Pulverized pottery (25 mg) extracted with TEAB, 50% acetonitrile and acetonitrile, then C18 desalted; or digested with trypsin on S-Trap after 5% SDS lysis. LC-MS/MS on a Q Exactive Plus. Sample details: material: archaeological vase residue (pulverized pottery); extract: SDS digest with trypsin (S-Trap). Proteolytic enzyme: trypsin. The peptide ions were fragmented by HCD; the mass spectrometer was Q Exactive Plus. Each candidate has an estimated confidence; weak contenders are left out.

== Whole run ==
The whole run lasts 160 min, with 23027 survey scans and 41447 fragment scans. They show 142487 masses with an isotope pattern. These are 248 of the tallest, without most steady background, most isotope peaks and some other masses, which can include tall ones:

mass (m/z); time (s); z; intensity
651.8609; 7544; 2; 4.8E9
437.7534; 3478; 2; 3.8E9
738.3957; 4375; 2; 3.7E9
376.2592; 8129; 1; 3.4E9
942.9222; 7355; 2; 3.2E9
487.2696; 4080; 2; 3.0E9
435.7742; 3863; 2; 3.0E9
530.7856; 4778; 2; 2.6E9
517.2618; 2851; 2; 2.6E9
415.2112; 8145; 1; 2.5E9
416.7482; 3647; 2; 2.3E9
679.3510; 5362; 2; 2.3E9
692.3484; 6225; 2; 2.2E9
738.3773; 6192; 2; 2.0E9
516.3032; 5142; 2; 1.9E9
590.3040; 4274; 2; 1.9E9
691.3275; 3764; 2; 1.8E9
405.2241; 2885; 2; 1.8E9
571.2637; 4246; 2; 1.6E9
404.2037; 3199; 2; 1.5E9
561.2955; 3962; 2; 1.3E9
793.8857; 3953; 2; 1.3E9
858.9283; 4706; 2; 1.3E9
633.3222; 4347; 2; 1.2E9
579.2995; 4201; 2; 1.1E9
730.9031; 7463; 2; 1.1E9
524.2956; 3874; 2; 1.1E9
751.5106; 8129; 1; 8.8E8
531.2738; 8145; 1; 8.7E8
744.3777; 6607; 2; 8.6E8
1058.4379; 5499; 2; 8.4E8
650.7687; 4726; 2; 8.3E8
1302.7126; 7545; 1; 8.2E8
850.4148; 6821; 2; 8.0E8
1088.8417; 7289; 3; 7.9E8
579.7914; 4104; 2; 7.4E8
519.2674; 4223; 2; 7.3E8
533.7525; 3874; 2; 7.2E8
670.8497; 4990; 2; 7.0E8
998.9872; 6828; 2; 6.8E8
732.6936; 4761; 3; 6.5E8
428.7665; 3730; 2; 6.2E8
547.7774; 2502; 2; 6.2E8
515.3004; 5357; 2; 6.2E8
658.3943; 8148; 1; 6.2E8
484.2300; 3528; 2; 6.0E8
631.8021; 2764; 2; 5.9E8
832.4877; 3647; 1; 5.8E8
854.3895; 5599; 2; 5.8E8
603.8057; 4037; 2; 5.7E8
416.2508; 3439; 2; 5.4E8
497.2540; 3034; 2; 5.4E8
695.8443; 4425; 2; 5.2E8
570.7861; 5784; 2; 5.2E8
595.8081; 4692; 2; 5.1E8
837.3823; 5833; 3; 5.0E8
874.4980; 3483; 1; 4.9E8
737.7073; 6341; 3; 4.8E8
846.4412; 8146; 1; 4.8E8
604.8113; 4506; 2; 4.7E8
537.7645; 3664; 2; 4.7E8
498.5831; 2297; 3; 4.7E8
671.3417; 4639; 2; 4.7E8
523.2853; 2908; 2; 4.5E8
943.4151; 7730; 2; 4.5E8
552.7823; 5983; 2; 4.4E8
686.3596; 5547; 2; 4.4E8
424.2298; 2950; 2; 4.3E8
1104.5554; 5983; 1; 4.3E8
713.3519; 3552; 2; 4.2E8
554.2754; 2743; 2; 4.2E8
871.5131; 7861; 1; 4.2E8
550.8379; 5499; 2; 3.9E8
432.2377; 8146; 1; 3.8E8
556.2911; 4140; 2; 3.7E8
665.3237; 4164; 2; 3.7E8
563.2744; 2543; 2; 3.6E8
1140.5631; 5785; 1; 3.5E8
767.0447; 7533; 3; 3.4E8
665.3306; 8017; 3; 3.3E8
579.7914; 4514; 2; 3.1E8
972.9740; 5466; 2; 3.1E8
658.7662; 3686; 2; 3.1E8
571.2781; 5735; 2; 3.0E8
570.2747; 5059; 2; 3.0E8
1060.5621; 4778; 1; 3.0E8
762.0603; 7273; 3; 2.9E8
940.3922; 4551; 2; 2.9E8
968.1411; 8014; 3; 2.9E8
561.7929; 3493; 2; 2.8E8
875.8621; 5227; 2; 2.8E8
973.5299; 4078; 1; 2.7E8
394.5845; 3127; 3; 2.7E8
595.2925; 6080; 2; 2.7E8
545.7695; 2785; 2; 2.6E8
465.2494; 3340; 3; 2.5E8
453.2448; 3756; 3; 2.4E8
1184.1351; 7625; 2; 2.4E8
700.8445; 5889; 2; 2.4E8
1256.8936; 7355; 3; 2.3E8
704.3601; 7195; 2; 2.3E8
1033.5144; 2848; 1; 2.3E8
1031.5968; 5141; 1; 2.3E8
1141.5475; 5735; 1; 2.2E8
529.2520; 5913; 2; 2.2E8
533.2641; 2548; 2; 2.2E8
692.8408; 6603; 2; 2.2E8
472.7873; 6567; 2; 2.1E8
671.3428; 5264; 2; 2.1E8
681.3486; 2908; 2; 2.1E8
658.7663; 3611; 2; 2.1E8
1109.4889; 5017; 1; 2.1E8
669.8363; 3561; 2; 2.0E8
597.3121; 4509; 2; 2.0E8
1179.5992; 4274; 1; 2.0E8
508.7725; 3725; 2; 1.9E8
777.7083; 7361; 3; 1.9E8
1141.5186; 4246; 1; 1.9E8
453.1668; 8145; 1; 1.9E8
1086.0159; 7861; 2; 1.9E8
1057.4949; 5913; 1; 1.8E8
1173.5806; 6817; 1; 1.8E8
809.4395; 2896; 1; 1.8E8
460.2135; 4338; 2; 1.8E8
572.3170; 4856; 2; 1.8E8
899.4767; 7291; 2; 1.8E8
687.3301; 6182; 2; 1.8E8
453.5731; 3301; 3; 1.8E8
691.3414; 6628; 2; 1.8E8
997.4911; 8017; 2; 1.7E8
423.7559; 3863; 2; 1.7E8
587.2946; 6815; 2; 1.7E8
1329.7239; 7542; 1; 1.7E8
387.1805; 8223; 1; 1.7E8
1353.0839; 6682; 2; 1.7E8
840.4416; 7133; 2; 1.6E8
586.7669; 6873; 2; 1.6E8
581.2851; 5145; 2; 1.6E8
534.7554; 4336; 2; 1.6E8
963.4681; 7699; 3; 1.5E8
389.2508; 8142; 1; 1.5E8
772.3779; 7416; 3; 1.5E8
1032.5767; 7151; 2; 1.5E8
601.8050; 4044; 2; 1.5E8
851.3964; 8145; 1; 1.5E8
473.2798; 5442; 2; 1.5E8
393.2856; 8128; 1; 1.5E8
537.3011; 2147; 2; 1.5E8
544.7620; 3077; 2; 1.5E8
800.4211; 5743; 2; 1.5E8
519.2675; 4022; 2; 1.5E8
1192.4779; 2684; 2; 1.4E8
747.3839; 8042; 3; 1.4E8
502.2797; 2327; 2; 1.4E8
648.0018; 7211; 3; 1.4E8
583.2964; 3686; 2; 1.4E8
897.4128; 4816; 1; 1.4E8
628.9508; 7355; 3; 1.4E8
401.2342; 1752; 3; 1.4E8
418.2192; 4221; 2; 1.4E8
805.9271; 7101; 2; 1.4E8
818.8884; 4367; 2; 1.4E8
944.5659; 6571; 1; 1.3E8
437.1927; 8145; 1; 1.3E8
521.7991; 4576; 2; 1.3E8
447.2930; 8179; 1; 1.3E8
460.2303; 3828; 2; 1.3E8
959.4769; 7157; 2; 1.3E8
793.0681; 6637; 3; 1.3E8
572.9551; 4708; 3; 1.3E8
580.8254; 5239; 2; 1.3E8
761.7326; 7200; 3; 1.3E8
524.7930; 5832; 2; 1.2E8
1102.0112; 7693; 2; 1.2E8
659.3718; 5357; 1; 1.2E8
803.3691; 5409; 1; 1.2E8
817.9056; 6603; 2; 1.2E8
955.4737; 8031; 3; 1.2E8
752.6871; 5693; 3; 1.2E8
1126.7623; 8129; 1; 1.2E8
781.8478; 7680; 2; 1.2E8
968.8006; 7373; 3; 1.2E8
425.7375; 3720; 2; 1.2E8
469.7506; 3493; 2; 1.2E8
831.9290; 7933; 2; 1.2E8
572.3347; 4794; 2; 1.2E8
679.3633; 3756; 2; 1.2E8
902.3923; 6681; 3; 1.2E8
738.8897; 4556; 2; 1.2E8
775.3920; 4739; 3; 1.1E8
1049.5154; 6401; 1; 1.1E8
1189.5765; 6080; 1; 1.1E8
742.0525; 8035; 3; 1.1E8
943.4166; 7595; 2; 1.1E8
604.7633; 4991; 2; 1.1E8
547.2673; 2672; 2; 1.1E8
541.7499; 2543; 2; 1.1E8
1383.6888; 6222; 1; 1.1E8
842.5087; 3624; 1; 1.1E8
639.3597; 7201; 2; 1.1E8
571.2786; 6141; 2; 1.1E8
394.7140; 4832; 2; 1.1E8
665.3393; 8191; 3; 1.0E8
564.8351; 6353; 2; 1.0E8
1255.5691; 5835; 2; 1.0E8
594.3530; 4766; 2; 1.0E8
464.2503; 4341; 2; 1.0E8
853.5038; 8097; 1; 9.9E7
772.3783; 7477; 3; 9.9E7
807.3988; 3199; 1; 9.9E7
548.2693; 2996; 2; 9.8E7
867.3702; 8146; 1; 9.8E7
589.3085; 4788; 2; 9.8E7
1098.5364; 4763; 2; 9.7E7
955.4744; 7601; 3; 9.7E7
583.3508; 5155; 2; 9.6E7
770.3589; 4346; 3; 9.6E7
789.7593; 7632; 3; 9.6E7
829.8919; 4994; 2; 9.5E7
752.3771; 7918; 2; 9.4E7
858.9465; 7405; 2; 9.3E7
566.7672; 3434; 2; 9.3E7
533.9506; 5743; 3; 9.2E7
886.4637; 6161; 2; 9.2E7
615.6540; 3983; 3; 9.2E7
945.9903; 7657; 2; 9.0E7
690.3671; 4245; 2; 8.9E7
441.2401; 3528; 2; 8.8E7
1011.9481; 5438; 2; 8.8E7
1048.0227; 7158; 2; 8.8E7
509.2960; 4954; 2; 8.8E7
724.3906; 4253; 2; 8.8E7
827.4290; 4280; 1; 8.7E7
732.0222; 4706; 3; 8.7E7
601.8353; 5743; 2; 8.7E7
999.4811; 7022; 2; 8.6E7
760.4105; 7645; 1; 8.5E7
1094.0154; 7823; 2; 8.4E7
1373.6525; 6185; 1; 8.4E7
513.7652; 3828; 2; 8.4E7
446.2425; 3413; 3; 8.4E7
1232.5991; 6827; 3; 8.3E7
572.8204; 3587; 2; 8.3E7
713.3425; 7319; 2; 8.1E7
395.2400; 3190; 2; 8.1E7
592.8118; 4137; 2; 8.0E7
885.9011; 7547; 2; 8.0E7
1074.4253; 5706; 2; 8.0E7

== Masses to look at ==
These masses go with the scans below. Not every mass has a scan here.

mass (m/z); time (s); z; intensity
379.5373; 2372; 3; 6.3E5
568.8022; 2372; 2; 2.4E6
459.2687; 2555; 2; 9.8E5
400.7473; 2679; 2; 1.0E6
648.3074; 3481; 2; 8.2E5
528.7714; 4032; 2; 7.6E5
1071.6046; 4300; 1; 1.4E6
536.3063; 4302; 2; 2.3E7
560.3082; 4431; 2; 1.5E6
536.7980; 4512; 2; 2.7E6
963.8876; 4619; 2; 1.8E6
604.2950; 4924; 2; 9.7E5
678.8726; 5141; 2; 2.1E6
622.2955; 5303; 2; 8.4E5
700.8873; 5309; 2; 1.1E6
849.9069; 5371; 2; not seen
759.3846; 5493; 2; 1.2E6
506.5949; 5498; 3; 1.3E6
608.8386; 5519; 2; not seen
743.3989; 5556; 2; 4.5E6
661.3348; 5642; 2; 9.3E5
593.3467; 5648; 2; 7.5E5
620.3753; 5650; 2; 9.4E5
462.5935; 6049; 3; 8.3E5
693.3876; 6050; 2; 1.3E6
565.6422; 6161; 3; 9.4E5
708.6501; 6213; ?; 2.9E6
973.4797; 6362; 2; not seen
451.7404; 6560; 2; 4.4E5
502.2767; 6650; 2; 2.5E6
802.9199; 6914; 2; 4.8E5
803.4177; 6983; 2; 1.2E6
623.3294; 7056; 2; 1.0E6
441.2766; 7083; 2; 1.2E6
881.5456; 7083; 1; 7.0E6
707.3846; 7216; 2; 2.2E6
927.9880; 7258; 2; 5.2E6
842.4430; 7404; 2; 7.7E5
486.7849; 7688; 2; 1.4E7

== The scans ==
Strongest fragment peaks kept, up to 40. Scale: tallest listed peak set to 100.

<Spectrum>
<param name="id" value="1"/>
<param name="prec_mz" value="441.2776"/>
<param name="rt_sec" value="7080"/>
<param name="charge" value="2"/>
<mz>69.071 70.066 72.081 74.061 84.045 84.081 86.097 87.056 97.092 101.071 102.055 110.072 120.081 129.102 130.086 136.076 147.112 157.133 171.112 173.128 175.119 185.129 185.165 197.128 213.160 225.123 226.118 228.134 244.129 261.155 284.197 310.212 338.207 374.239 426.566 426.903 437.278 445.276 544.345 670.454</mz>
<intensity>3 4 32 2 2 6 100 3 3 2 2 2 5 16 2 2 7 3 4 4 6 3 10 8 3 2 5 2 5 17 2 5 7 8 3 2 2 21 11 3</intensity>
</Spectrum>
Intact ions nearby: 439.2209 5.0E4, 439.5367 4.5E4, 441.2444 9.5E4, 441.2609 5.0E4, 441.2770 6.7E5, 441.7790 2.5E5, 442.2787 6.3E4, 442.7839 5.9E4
Sequences that fit:
#1 (-17.03)-QLIVALNK, probability 99%
Fragment assignments:
147.112	y1
261.155	y2
374.239	y3
445.276	y4
544.345	y5
225.123	b2
338.207	b3
437.278	b4
129.102	y1-18
130.086	y1-17
244.129	y2-17
84.045	a1
197.128	a2
310.212	a3
157.133	internal AL-28
171.112	internal VA
185.129	internal AL
185.165	internal IV-28
213.160	internal IV
228.134	internal LN
284.197	internal IVA
72.081	Imm-V
84.081	Imm-K-17
86.097	Imm-L/I
87.056	Imm-N
101.071	Imm-Q

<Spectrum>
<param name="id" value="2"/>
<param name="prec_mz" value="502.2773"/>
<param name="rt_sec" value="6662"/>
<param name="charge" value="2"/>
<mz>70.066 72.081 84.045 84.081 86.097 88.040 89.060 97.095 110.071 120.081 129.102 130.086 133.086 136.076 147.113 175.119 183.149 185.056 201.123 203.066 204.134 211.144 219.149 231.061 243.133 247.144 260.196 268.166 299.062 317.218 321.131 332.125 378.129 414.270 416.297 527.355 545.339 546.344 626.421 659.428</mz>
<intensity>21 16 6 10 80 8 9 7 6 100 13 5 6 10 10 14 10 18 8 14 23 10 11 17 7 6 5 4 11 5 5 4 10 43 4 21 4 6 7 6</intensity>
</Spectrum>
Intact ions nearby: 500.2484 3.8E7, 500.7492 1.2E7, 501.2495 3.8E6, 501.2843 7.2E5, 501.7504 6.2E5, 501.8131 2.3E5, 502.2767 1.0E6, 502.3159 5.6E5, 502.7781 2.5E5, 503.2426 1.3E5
Sequences that fit:
#1 DDFVLPIGK, probability 99%
Fragment assignments:
147.113	y1
204.134	y2
317.218	y3
414.270	y4
527.355	y5
626.421	y6
231.061	b2
378.129	b3
129.102	y1-18
130.086	y1-17
88.040	a1
203.066	a2
183.149	internal LP-28
211.144	internal LP
219.149	internal FV-28
247.144	internal FV
268.166	internal PIG
70.066	Imm-P
72.081	Imm-V
84.081	Imm-K-17
86.097	Imm-L/I
120.081	Imm-F

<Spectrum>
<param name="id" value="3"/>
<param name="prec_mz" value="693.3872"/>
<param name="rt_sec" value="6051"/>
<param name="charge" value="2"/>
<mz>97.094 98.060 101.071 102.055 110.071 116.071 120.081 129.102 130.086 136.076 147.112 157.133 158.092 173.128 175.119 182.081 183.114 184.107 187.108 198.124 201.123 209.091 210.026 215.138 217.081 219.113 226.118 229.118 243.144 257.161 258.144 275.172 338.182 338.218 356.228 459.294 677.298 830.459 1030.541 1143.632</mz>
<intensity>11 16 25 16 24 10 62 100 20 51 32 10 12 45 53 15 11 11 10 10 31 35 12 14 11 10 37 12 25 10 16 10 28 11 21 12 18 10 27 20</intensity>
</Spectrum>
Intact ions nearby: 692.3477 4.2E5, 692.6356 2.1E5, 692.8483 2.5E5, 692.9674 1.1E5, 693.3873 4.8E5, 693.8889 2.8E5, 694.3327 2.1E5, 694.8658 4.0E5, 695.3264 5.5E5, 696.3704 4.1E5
Sequences that fit:
#1 NKLAELEEALQK, probability 99%
Fragment assignments:
147.112	y1
275.172	y2
459.294	y4
830.459	y7
1030.541	y9
1143.632	y10
243.144	b2
356.228	b3
129.102	y1-18
130.086	y1-17
257.161	y2-18
258.144	y2-17
226.118	b2-17
338.218	b3-18
101.071	Imm-Q
102.055	Imm-E

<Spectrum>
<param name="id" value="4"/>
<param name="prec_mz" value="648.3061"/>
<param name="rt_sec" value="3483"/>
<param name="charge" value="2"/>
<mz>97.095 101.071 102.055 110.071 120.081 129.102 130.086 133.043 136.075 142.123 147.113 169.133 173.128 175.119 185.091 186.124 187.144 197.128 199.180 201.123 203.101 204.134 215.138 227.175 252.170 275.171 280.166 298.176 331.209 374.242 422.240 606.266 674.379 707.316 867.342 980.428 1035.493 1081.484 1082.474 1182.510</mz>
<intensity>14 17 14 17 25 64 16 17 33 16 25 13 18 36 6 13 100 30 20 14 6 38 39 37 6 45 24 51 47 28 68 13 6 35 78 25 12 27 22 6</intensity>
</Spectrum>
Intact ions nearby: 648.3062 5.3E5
Sequences that fit:
#1 ITTIC(+57.02)TC(+57.02)DGVR, probability 99%
Fragment assignments:
175.119	y1
331.209	y3
606.266	y5
707.316	y6
867.342	y7
980.428	y8
1081.484	y9
1182.510	y10
215.138	b2
197.128	b2-18
298.176	b3-18
187.144	a2
185.091	internal TT-18
203.101	internal TT
133.043	Imm-C(cam)

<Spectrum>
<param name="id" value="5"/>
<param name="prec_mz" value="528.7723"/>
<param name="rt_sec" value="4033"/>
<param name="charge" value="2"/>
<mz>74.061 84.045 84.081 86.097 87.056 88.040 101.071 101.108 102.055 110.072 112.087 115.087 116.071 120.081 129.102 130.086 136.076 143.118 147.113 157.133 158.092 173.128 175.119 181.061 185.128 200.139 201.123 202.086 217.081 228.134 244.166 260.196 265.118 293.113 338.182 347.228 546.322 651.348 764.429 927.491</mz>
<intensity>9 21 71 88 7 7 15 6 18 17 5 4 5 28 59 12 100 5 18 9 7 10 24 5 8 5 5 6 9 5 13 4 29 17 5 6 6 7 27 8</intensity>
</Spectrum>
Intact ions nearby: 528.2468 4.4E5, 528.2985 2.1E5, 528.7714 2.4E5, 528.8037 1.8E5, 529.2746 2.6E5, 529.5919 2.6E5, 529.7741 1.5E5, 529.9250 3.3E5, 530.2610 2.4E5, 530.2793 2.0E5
Sequences that fit:
#1 YEAFAQSLK, probability 99%
Fragment assignments:
147.113	y1
260.196	y2
347.228	y3
546.322	y5
764.429	y7
293.113	b2
129.102	y1-18
130.086	y1-17
265.118	a2
173.128	internal SL-28
201.123	internal SL
84.045	Imm-E-18
84.081	Imm-K-17
86.097	Imm-L/I
101.071	Imm-Q
101.108	Imm-K
102.055	Imm-E
120.081	Imm-F
136.076	Imm-Y

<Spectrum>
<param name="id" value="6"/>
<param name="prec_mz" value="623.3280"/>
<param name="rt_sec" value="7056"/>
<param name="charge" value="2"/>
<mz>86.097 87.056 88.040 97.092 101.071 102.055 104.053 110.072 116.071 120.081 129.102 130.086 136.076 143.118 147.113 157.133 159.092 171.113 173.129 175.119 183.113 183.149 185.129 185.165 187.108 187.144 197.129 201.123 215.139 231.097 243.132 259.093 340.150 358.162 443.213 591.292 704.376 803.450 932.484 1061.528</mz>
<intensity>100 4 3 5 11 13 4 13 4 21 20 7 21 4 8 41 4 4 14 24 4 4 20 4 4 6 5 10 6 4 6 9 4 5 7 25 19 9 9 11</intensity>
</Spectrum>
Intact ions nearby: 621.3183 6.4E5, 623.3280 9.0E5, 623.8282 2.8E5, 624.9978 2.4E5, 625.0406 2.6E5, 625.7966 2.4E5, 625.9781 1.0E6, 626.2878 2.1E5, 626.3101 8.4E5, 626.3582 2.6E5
Sequences that fit:
#1 AIEEVLGMIDR, probability 99%
Fragment assignments:
175.119	y1
591.292	y5
704.376	y6
803.450	y7
932.484	y8
1061.528	y9
185.129	b2
443.213	b4
157.133	a2
143.118	internal LG-28
171.113	internal LG
215.139	internal IE-28
231.097	internal EE-28
243.132	internal IE
259.093	internal EE
340.150	internal EEV-18
358.162	internal EEV
86.097	Imm-L/I
88.040	Imm-D
102.055	Imm-E
104.053	Imm-M

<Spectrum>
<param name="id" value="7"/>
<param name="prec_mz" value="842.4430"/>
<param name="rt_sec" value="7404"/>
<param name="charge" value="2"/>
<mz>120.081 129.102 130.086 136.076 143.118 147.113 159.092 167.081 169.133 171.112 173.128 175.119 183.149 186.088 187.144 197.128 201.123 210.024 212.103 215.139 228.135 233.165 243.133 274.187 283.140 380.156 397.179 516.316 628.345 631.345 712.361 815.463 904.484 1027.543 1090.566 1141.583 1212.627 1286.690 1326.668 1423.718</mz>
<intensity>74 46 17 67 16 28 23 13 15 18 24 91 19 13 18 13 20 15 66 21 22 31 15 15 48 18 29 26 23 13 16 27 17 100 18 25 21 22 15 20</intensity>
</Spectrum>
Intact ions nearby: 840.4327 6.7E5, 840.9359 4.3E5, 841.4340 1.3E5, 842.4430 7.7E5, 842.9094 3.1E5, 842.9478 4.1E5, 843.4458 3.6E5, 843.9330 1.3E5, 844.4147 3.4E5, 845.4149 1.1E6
Sequences that fit:
#1 LFPNANPDALDLLDR, probability 99%
Fragment assignments:
175.119	y1
516.316	y4
631.345	y5
815.463	y7
1027.543	y9
1141.583	y10
1212.627	y11
1326.668	y12
1423.718	y13
712.361	y13^2+
233.165	a2
186.088	internal NA
212.103	internal PN
283.140	internal PNA
120.081	Imm-F

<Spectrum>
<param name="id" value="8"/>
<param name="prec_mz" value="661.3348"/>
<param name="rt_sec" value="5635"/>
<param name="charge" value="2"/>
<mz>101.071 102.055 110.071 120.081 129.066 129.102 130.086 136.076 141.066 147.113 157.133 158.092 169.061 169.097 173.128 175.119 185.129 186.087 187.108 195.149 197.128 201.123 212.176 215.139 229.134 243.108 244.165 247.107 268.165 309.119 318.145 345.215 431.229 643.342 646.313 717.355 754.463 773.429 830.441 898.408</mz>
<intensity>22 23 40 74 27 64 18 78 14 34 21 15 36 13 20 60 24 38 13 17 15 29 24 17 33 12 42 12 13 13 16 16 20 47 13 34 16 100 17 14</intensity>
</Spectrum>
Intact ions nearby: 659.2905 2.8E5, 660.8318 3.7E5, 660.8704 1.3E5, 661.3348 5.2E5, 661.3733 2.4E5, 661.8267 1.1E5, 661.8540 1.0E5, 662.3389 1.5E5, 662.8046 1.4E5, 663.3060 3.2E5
Sequences that fit:
#1 GQGTFIAWDTPK selected as M+1, probability 99%
Fragment assignments:
147.113	y1
244.165	y2
345.215	y3
646.313	y5
717.355	y6
830.441	y7
186.087	b2
243.108	b3
129.102	y1-18
130.086	y1-17
169.061	b2-17
158.092	a2
101.071	Imm-Q
120.081	Imm-F

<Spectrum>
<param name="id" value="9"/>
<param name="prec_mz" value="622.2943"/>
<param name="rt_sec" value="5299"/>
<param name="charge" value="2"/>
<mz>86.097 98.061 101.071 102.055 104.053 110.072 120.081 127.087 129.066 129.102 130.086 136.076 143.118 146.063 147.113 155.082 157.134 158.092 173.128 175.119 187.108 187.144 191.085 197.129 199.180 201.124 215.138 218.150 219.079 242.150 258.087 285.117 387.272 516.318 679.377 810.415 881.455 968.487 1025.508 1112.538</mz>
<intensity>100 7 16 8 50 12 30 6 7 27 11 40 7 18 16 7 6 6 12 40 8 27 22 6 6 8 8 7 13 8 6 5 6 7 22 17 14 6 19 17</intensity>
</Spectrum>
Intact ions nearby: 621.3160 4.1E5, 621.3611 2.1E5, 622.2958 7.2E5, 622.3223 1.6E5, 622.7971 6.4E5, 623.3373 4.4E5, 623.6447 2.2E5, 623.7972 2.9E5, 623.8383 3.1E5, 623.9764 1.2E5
Sequences that fit:
#1 M(+15.99)AGAAM(+15.99)YELVR, probability 99%
Fragment assignments:
175.119	y1
387.272	y3
516.318	y4
679.377	y5
968.487	y8
1025.508	y9
219.079	b2
158.092	y1-17
155.082	b2-64
191.085	a2
101.071	internal AG-28
129.066	internal AG
86.097	Imm-L/I
102.055	Imm-E
104.053	Imm-M
136.076	Imm-Y

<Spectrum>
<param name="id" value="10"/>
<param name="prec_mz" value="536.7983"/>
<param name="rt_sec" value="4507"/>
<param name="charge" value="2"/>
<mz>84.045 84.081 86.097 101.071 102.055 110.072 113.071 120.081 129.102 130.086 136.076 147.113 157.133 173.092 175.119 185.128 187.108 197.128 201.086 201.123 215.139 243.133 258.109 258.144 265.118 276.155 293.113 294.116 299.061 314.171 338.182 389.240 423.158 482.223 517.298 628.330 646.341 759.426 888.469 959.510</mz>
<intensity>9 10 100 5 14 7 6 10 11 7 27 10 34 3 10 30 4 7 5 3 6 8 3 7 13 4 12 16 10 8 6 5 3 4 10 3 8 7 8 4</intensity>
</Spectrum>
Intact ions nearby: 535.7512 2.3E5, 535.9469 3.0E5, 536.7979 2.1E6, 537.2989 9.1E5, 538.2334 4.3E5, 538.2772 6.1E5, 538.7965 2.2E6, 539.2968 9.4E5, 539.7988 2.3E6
Sequences that fit:
#1 LAELEGALQ(+0.98)K, probability 99%
Fragment assignments:
147.113	y1
276.155	y2
389.240	y3
517.298	y5
646.341	y6
759.426	y7
888.469	y8
959.510	y9
185.128	b2
314.171	b3
129.102	y1-18
130.086	y1-17
258.144	y2-18
628.330	y6-18
157.133	a2
173.092	internal AE-28
201.086	internal AE
215.139	internal EL-28
243.133	internal EL
258.109	internal EGA
84.045	Imm-E-18
84.081	Imm-K-17
86.097	Imm-L/I
102.055	Imm-E

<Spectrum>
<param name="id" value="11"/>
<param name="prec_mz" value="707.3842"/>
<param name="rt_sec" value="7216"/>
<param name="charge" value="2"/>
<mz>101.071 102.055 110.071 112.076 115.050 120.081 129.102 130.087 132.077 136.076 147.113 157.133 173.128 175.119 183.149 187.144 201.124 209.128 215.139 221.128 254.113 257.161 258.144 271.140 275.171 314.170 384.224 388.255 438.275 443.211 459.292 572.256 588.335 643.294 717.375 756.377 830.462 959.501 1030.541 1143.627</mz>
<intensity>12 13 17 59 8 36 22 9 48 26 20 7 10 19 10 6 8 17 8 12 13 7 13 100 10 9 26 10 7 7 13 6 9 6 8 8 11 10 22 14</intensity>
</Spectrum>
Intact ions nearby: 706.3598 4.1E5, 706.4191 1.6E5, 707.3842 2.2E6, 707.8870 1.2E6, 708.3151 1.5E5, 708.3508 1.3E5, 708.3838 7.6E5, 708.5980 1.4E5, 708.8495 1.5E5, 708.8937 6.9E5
Compared with scan 3, the neutral mass is about 27.99 Da heavier. Shared peaks include that scan's y1, y2, y4, y7, y9 and y10. Shifted by that mass: scan 3's b2 to 271.140, b3 to 384.224.
Sequences that fit:
#1 NK(+27.99)LAELEEALQK, probability 70%
#2 (+27.99)-NKLAELEEALQK, probability 20%
The fragments leave the site open.
Fragment assignments (first sequence):
147.113	y1
275.171	y2
388.255	y3
459.292	y4
588.335	y5
717.375	y6
830.462	y7
959.501	y8
1030.541	y9
1143.627	y10
271.140	b2
384.224	b3
129.102	y1-18
130.087	y1-17
257.161	y2-18
258.144	y2-17
254.113	b2-17
314.170	internal LAE
443.211	internal AELE
101.071	Imm-Q
102.055	Imm-E

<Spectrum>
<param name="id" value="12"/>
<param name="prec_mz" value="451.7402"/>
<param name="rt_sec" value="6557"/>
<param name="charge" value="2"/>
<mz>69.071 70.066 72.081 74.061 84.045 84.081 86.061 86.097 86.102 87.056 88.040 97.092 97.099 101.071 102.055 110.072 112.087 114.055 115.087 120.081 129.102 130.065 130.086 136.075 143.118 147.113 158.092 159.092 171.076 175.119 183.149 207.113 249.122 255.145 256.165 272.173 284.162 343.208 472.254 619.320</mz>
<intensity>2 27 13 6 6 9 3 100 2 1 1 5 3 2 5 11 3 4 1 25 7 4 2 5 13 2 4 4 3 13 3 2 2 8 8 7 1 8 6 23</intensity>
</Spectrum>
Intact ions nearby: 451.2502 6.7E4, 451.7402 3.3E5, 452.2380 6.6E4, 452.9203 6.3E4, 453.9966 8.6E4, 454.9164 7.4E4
Sequences that fit:
#1 (+42.01)-AGIFEAPR, probability 99%
Fragment assignments:
175.119	y1
272.173	y2
343.208	y3
472.254	y4
619.320	y5
114.055	b1
171.076	b2
284.162	b3
158.092	y1-17
255.145	y2-17
86.061	a1
256.165	a3
70.066	Imm-P
84.045	Imm-E-18
86.097	Imm-L/I
102.055	Imm-E
112.087	Imm-R-17
120.081	Imm-F

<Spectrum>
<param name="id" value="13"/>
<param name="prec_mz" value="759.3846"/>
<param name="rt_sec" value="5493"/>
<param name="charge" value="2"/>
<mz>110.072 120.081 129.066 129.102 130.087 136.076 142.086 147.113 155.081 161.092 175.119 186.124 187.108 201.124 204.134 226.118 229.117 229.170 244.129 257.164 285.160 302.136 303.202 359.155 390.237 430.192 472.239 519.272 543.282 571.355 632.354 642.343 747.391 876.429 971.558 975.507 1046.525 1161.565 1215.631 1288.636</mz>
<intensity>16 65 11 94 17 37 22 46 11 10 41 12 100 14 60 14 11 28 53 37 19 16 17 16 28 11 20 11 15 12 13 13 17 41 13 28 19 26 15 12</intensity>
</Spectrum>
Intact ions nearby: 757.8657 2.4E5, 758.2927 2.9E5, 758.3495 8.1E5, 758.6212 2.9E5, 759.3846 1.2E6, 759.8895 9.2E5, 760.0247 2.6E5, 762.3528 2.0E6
Sequences that fit:
#1 LGK(+58.01)DAVEDLESVGK, probability 50%
#2 (+58.01)-LGKDAVEDLESVGK, probability 10%
The fragments leave the site open.
Fragment assignments (first sequence):
147.113	y1
204.134	y2
303.202	y3
390.237	y4
519.272	y5
632.354	y6
747.391	y7
876.429	y8
975.507	y9
1046.525	y10
1161.565	y11
472.239	b4
543.282	b5
642.343	b6
129.102	y1-18
130.087	y1-17
186.124	y2-18
187.108	y2-17
201.124	internal VE-28
229.117	internal VE
244.129	internal GK(+58.01)
302.136	internal K(+58.01)D
359.155	internal GK(+58.01)D
430.192	internal GK(+58.01)DA

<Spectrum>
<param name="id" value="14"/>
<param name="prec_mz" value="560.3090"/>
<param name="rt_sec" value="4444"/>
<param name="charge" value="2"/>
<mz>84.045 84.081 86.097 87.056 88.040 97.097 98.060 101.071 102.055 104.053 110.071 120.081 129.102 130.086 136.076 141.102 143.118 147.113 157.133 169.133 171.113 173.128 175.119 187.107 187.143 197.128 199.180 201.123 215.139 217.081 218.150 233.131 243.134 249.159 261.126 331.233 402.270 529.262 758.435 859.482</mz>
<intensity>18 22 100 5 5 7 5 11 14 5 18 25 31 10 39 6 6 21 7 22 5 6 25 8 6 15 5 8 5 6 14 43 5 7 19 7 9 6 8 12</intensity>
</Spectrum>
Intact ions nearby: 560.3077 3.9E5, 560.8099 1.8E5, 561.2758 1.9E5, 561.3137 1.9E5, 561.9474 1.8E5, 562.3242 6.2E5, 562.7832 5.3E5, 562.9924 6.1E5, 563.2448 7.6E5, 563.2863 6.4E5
Sequences that fit:
#1 M(+15.99)LTGDALAIAK, probability 99%
Fragment assignments:
147.113	y1
218.150	y2
331.233	y3
402.270	y4
758.435	y8
859.482	y9
261.126	b2
129.102	y1-18
130.086	y1-17
201.123	y2-17
197.128	b2-64
233.131	a2
187.143	internal LT-28
215.139	internal LT
84.081	Imm-K-17
86.097	Imm-L/I
88.040	Imm-D
104.053	Imm-M

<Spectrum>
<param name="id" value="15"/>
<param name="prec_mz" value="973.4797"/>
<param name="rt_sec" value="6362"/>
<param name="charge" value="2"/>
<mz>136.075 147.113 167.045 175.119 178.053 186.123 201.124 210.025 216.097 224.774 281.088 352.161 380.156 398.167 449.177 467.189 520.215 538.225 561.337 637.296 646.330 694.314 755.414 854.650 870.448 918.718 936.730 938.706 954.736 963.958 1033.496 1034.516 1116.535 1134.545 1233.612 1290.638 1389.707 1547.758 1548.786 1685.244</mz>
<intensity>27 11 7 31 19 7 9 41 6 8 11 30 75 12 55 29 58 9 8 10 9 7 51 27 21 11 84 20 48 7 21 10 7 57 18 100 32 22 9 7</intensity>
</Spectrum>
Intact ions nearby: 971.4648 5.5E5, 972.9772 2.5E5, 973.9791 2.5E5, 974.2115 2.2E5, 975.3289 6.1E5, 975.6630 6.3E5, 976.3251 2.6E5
Sequences that fit:
#1 QGNVSAVGVTYDGHTALTR, probability 90%
Fragment assignments:
175.119	y1
561.337	y5
755.414	y7
870.448	y8
1033.496	y9
1134.545	y10
1233.612	y11
1290.638	y12
1389.707	y13
1547.758	y15
1116.535	y10-18
136.075	Imm-Y

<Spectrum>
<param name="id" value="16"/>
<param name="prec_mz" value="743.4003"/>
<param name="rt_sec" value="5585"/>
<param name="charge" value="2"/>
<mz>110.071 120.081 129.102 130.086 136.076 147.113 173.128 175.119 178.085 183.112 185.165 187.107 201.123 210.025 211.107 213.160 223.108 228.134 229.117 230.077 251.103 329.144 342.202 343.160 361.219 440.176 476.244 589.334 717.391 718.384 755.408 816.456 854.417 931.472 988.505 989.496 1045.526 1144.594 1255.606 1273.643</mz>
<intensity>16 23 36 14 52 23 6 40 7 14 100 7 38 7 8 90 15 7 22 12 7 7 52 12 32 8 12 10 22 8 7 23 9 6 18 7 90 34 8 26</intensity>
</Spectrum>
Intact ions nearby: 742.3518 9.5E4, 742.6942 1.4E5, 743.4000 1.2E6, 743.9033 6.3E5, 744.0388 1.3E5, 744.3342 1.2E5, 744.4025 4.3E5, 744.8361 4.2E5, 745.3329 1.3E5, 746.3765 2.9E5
Sequences that fit:
#1 LVEVGGDVQLDSVR, probability 99%
Fragment assignments:
175.119	y1
361.219	y3
476.244	y4
589.334	y5
717.391	y6
816.456	y7
988.505	y9
1045.526	y10
1144.594	y11
1273.643	y12
213.160	b2
342.202	b3
185.165	a2
187.107	internal SV
201.123	internal VE-28
211.107	internal VE-18
228.134	internal VQ
229.117	internal VE
230.077	internal GGD
329.144	internal VGGD
343.160	internal DVQ

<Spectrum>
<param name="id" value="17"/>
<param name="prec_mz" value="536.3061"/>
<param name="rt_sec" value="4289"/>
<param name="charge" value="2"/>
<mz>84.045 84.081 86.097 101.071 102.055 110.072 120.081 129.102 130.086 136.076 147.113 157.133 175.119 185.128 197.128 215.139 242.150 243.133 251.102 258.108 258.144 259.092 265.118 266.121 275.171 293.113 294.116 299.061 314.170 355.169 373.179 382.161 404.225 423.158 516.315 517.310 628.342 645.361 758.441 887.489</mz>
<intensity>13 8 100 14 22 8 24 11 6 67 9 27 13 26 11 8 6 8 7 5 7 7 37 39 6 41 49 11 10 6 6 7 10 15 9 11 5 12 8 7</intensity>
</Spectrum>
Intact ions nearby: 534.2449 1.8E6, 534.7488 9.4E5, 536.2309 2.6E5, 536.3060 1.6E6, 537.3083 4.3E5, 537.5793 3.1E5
Compared with scan 10, the neutral mass is about 0.98 Da lighter. The peaks in common include scan 10's b2, b3 and y1. Shifted by that mass: that scan's y2 to 275.171, y5 to 516.315, y6 to 645.361, y7 to 758.441, y8 to 887.489.
Sequences that fit:
#1 LAELEGALQK, probability 99%
Fragment assignments:
147.113	y1
275.171	y2
516.315	y5
645.361	y6
758.441	y7
887.489	y8
185.128	b2
314.170	b3
129.102	y1-18
130.086	y1-17
258.144	y2-17
157.133	a2
242.150	internal GAL
258.108	internal EGA
84.045	Imm-E-18
84.081	Imm-K-17
86.097	Imm-L/I
101.071	Imm-Q
102.055	Imm-E

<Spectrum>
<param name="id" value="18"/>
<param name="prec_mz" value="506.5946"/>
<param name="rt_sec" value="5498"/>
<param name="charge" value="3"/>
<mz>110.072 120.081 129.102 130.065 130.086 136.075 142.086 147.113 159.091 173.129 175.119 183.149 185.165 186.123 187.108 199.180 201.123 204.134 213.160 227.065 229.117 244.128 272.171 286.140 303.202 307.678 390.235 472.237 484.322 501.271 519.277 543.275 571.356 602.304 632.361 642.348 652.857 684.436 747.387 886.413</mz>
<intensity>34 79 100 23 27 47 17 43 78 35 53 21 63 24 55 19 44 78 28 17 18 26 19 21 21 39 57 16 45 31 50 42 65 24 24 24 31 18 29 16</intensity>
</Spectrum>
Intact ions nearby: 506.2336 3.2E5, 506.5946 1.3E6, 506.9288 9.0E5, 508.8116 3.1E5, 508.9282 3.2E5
Sequences that fit:
#1 LGK(+58.01)DAVEDLESVGK, probability 55%
Fragment assignments:
147.113	y1
204.134	y2
303.202	y3
390.235	y4
519.277	y5
632.361	y6
747.387	y7
472.237	b4
543.275	b5
642.348	b6
886.413	b8
129.102	y1-18
130.086	y1-17
186.123	y2-18
187.108	y2-17
501.271	y5-18
307.678	y6-18^2+
244.128	internal SVG
286.140	internal DAV

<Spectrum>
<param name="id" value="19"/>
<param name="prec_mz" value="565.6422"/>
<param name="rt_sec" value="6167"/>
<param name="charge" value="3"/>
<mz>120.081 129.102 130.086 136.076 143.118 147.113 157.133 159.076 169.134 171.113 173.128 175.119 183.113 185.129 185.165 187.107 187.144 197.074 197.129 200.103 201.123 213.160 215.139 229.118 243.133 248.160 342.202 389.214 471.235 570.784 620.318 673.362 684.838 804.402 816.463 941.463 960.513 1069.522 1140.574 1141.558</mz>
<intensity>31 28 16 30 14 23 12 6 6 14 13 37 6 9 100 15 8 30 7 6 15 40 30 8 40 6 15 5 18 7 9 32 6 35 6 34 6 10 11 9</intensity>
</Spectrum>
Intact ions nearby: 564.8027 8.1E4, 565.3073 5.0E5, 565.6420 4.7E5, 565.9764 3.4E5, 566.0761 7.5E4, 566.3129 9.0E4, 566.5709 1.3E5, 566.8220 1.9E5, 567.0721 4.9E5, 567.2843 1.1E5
Sequences that fit:
#1 AGAAVIAAPIAPYEHSR selected as M+1, probability 25%
#2 AQREQQLQRSPTPR, probability 5%
More than one sequence is compatible with the scan.
Fragment assignments (first sequence):
175.119	y1
1069.522	y9
1140.574	y10
570.784	y10^2+
200.103	b3
136.076	Imm-Y

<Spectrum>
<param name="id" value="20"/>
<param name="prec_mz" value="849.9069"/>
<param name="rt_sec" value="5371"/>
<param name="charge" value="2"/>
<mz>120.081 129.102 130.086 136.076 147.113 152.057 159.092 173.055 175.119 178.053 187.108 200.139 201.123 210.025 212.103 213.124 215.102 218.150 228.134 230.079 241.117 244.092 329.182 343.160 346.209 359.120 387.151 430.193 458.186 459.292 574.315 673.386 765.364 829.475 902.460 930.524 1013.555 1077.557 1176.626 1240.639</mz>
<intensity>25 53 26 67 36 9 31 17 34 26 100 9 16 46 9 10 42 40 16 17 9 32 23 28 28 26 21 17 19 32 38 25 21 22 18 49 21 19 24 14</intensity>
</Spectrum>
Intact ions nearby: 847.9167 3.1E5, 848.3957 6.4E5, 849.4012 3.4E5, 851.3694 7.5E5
Sequences that fit:
#1 DVDGAYM(+15.99)NKVELEAK selected as M+1, probability 99%
Fragment assignments:
147.113	y1
218.150	y2
930.524	y8
1077.557	y9
215.102	b2
387.151	b4
458.186	b5
129.102	y1-18
130.086	y1-17
200.139	y2-18
201.123	y2-17
329.182	y3-18
1013.555	y9-64
1176.626	y10-64
187.108	a2
430.193	a5
173.055	internal DG
244.092	internal DGA
343.160	internal VDGA
136.076	Imm-Y

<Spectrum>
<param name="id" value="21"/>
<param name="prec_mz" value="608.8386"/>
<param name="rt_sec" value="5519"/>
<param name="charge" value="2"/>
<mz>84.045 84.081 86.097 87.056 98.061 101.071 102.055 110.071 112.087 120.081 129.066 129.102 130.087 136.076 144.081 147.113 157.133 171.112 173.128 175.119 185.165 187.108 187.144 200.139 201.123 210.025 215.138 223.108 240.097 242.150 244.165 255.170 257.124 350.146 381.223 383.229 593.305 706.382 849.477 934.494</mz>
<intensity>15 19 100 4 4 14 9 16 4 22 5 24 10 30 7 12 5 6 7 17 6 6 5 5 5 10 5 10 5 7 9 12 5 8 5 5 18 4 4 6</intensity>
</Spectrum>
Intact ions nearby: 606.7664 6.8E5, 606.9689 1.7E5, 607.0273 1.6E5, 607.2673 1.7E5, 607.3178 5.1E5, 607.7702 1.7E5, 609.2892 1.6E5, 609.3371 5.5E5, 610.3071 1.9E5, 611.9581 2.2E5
Sequences that fit:
#1 (+27.99)-ILQQIPDHPK, probability 85%
Fragment assignments:
147.113	y1
244.165	y2
381.223	y3
593.305	y5
706.382	y6
255.170	b2
383.229	b3
129.102	y1-18
130.087	y1-17
242.150	internal LQ
257.124	internal QQ
350.146	internal PDH
84.045	Imm-Q-17
84.081	Imm-K-17
86.097	Imm-L/I
101.071	Imm-Q
110.071	Imm-H

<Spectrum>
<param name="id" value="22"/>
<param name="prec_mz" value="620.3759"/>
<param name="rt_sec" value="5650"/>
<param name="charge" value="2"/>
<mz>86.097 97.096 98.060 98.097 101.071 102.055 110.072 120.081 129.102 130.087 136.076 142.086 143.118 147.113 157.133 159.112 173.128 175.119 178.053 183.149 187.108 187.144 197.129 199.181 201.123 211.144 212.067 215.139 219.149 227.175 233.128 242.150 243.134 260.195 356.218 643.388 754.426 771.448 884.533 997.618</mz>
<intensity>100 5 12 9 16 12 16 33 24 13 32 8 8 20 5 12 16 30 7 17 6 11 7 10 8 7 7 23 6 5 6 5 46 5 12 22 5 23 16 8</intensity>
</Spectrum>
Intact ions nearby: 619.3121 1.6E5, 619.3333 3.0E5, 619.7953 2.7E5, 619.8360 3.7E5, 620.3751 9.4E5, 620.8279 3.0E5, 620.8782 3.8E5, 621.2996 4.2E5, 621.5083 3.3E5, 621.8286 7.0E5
Sequences that fit:
#1 LEIIQGQAVLR, probability 99%
Fragment assignments:
175.119	y1
643.388	y6
771.448	y7
884.533	y8
997.618	y9
243.134	b2
356.218	b3
754.426	y7-17
215.139	a2
199.181	internal II-28
227.175	internal II
242.150	internal IQ
86.097	Imm-L/I
101.071	Imm-Q
102.055	Imm-E

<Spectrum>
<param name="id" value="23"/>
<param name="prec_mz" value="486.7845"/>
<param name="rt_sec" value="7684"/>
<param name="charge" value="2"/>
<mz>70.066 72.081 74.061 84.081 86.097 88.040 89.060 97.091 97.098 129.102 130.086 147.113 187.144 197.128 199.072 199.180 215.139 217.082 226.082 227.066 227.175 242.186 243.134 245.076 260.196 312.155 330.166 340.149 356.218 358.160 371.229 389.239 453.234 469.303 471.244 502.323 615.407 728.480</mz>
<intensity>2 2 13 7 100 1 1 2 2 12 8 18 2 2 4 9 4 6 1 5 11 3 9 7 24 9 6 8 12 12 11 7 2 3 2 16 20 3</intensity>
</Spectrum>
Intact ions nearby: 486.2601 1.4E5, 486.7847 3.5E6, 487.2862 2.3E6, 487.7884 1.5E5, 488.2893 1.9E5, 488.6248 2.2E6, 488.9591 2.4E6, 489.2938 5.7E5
Sequences that fit:
#1 (+27.99)-DTLLLELK, probability 80%
#2 DT(+27.99)LLLELK, probability 5%
The fragments leave the site open.
Fragment assignments (first sequence):
147.113	y1
260.196	y2
389.239	y3
502.323	y4
615.407	y5
245.076	b2
358.160	b3
471.244	b4
129.102	y1-18
130.086	y1-17
242.186	y2-18
371.229	y3-18
227.066	b2-18
340.149	b3-18
453.234	b4-18
217.082	a2
330.166	a3
187.144	internal TL-28
197.128	internal TL-18
199.180	internal LL-28
215.139	internal TL
227.175	internal LL
243.134	internal LE
356.218	internal LLE
469.303	internal LLLE
74.061	Imm-T
84.081	Imm-K-17
86.097	Imm-L/I
88.040	Imm-D

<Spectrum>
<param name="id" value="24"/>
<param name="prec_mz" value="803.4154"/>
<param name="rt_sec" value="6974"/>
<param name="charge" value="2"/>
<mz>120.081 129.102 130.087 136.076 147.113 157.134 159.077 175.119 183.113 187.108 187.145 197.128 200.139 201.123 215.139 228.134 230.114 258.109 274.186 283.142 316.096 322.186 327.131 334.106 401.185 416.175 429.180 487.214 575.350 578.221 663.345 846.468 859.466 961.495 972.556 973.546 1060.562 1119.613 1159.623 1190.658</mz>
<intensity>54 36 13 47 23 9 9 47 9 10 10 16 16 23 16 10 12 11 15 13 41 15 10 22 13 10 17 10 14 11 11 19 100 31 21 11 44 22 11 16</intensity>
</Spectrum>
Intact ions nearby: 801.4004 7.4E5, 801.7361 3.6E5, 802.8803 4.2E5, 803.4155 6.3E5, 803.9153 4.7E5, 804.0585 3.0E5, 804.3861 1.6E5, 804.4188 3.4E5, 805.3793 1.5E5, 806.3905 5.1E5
Sequences that fit:
#1 EGM(+15.99)LVVN(+0.98)GVDLLSSR, probability 99%
Fragment assignments:
175.119	y1
575.350	y5
846.468	y8
961.495	y9
1060.562	y10
1159.623	y11
334.106	b3
316.096	b3-18
429.180	b4-18
159.077	a2

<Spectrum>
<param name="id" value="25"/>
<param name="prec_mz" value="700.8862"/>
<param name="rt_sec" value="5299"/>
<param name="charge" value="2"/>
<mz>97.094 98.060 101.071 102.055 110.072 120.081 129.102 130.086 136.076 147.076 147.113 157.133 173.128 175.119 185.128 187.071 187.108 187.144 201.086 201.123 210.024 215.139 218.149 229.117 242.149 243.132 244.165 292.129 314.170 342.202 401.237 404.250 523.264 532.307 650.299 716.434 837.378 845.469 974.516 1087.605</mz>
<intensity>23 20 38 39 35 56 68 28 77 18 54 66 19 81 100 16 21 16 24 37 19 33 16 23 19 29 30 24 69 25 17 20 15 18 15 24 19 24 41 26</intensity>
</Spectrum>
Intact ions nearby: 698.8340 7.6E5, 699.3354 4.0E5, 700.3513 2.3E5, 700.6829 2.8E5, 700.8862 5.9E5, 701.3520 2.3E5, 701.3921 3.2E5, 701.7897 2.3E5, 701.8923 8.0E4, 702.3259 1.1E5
Sequences that fit:
#1 LAELEEALQK(+58.01)AK, probability 75%
Fragment assignments:
147.113	y1
218.149	y2
404.250	y3
532.307	y4
716.434	y6
845.469	y7
974.516	y8
1087.605	y9
185.128	b2
314.170	b3
129.102	y1-18
130.086	y1-17
201.123	y2-17
157.133	a2
101.071	Imm-Q
102.055	Imm-E

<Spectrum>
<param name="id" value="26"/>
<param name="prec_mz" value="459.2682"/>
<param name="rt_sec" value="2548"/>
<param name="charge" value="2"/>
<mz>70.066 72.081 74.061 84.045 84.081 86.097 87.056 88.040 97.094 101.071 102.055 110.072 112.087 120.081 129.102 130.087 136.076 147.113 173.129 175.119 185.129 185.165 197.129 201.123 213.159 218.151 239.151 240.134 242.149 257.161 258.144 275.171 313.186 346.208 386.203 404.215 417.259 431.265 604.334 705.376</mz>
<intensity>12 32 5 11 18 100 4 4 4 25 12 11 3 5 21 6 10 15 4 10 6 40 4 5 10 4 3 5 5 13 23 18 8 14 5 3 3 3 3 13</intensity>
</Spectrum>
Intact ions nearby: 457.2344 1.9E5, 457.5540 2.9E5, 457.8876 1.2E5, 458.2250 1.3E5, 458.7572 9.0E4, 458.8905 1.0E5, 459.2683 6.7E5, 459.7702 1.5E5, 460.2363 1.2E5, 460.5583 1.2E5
Sequences that fit:
#1 IVTSIEQK, probability 90%
Fragment assignments:
147.113	y1
275.171	y2
404.215	y3
604.334	y5
705.376	y6
213.159	b2
129.102	y1-18
130.087	y1-17
257.161	y2-18
258.144	y2-17
386.203	y3-18
185.165	a2
173.129	internal VT-28
201.123	internal VT
72.081	Imm-V
74.061	Imm-T
84.045	Imm-E-18
84.081	Imm-K-17
86.097	Imm-L/I
101.071	Imm-Q
102.055	Imm-E

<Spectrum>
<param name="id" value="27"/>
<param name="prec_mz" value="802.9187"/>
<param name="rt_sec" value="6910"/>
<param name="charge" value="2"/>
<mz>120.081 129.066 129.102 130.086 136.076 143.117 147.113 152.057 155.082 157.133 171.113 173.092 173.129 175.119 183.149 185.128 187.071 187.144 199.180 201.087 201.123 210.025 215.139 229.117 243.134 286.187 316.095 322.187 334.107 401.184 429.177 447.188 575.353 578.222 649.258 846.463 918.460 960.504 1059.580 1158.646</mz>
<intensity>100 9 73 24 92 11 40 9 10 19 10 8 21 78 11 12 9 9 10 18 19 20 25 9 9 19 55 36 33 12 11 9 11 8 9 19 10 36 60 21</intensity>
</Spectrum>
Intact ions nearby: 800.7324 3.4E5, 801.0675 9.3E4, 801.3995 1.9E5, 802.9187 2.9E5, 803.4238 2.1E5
Against scan 24, the neutral mass is about 0.99 Da lighter. The peaks in common include scan 24's b3, y1, y5 and y8. Moved by the same mass: scan 24's y9 to 960.504, y10 to 1059.580, y11 to 1158.646.
Sequences that fit:
#1 EGM(+15.99)LVVNGVDLLSSR, probability 95%
Fragment assignments:
175.119	y1
575.353	y5
846.463	y8
960.504	y9
1059.580	y10
1158.646	y11
187.071	b2
334.107	b3
447.188	b4
316.095	b3-18
429.177	b4-18

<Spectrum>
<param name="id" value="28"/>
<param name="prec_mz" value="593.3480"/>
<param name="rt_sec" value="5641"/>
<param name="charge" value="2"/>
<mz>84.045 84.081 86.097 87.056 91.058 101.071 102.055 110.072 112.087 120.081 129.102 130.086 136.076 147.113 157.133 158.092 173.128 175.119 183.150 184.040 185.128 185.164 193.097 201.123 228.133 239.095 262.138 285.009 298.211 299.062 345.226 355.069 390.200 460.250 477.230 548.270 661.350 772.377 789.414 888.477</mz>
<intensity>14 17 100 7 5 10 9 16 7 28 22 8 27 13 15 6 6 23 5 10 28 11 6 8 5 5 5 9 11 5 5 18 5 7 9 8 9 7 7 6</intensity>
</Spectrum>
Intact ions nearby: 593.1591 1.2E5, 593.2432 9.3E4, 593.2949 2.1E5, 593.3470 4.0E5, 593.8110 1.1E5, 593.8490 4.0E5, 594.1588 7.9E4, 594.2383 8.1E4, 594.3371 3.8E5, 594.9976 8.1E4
Sequences that fit:
#1 LALVQLASGADK, probability 99%
Fragment assignments:
147.113	y1
262.138	y2
390.200	y4
477.230	y5
548.270	y6
661.350	y7
789.414	y8
888.477	y9
185.128	b2
298.211	b3
129.102	y1-18
130.086	y1-17
772.377	y8-17
157.133	a2
228.133	internal VQ
84.045	Imm-Q-17
84.081	Imm-K-17
86.097	Imm-L/I
101.071	Imm-Q

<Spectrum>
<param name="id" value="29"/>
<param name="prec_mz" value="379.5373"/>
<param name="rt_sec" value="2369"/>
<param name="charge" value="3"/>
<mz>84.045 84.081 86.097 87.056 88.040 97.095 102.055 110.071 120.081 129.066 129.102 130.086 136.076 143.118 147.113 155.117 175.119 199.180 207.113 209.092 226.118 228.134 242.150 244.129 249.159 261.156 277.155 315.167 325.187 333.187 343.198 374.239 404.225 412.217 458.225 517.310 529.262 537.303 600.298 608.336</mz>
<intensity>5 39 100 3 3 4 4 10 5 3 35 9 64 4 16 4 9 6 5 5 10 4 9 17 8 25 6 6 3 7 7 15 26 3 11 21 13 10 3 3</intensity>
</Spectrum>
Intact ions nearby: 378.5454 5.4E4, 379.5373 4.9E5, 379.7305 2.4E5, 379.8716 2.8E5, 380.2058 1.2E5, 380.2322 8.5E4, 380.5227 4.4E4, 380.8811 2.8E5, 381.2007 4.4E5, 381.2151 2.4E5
Sequences that fit:
#1 KDVDAAYLNK, probability 99%
Fragment assignments:
147.113	y1
261.156	y2
374.239	y3
537.303	y4
608.336	y5
244.129	b2
343.198	b3
458.225	b4
529.262	b5
600.298	b6
129.102	y1-18
130.086	y1-17
226.118	b2-18
325.187	b3-18
228.134	internal LN
249.159	internal YL-28
277.155	internal YL
84.081	Imm-K-17
86.097	Imm-L/I
87.056	Imm-N
88.040	Imm-D
136.076	Imm-Y

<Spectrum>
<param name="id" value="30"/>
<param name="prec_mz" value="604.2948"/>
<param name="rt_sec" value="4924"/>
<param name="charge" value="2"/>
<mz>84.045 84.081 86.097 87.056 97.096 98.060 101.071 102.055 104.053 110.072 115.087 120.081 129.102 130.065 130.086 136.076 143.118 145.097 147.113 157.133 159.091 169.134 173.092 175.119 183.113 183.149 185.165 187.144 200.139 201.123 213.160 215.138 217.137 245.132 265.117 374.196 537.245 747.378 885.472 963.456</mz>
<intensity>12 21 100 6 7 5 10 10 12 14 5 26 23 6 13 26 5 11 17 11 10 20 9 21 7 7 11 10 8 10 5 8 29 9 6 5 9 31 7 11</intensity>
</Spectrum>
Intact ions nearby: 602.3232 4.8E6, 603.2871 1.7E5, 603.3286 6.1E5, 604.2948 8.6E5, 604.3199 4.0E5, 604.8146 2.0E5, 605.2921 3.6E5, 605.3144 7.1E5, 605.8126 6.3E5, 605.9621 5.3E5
Sequences that fit:
#1 IMTDPISGMSR, probability 90%
Fragment assignments:
175.119	y1
537.245	y5
747.378	y7
374.196	y7^2+
963.456	y9
245.132	b2
217.137	a2
86.097	Imm-L/I
104.053	Imm-M

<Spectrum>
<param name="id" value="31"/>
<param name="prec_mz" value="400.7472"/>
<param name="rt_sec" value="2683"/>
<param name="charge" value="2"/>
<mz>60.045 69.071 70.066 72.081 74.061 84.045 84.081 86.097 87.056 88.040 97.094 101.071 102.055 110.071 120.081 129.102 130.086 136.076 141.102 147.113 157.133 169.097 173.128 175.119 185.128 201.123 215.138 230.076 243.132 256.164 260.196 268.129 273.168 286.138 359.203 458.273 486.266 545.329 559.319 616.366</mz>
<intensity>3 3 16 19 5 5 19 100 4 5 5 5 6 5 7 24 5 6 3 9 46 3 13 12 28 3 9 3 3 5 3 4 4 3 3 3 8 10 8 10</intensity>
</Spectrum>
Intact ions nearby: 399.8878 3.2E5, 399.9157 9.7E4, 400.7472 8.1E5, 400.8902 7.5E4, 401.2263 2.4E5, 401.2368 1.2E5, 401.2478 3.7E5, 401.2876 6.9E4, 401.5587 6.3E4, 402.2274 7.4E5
Sequences that fit:
#1 ALAPSTIK, probability 90%
Fragment assignments:
147.113	y1
260.196	y2
545.329	y5
273.168	y5^2+
616.366	y6
185.128	b2
256.164	b3
129.102	y1-18
130.086	y1-17
157.133	a2
141.102	internal AP-28
169.097	internal AP
215.138	internal TI
268.129	internal PST-18
286.138	internal PST
60.045	Imm-S
70.066	Imm-P
74.061	Imm-T
84.081	Imm-K-17
86.097	Imm-L/I

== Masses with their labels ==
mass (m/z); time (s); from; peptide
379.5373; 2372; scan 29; KDVDAAYLNK
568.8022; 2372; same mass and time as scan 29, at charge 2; KDVDAAYLNK
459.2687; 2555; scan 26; IVTSIEQK
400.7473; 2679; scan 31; ALAPSTIK
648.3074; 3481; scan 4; ITTIC(+57.02)TC(+57.02)DGVR
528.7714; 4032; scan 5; YEAFAQSLK
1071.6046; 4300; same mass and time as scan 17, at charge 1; LAELEGALQK
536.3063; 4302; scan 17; LAELEGALQK
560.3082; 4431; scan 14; M(+15.99)LTGDALAIAK
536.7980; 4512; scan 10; LAELEGALQ(+0.98)K
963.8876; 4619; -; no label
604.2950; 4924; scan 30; IMTDPISGMSR
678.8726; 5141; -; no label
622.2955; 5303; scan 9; M(+15.99)AGAAM(+15.99)YELVR
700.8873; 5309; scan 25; LAELEEALQK(+58.01)AK (uncertain)
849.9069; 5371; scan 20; DVDGAYM(+15.99)NKVELEAK selected as M+1
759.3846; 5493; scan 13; LGK(+58.01)DAVEDLESVGK (only a guess)
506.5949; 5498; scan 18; LGK(+58.01)DAVEDLESVGK (uncertain)
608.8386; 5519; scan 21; (+27.99)-ILQQIPDHPK
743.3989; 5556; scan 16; LVEVGGDVQLDSVR
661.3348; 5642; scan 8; GQGTFIAWDTPK selected as M+1
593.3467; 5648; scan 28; LALVQLASGADK
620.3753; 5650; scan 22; LEIIQGQAVLR
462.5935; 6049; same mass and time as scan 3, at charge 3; NKLAELEEALQK
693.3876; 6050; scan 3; NKLAELEEALQK
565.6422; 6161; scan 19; AGAAVIAAPIAPYEHSR selected as M+1 (only a guess)
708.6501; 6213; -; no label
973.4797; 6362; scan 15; QGNVSAVGVTYDGHTALTR
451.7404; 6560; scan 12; (+42.01)-AGIFEAPR
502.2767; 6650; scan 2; DDFVLPIGK
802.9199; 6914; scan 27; EGM(+15.99)LVVNGVDLLSSR
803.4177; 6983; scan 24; EGM(+15.99)LVVN(+0.98)GVDLLSSR
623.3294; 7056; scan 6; AIEEVLGMIDR
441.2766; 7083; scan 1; (-17.03)-QLIVALNK
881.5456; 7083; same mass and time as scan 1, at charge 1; (-17.03)-QLIVALNK
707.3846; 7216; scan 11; NK(+27.99)LAELEEALQK (site uncertain)
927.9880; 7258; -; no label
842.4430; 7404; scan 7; LFPNANPDALDLLDR
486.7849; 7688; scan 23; (+27.99)-DTLLLELK (site uncertain)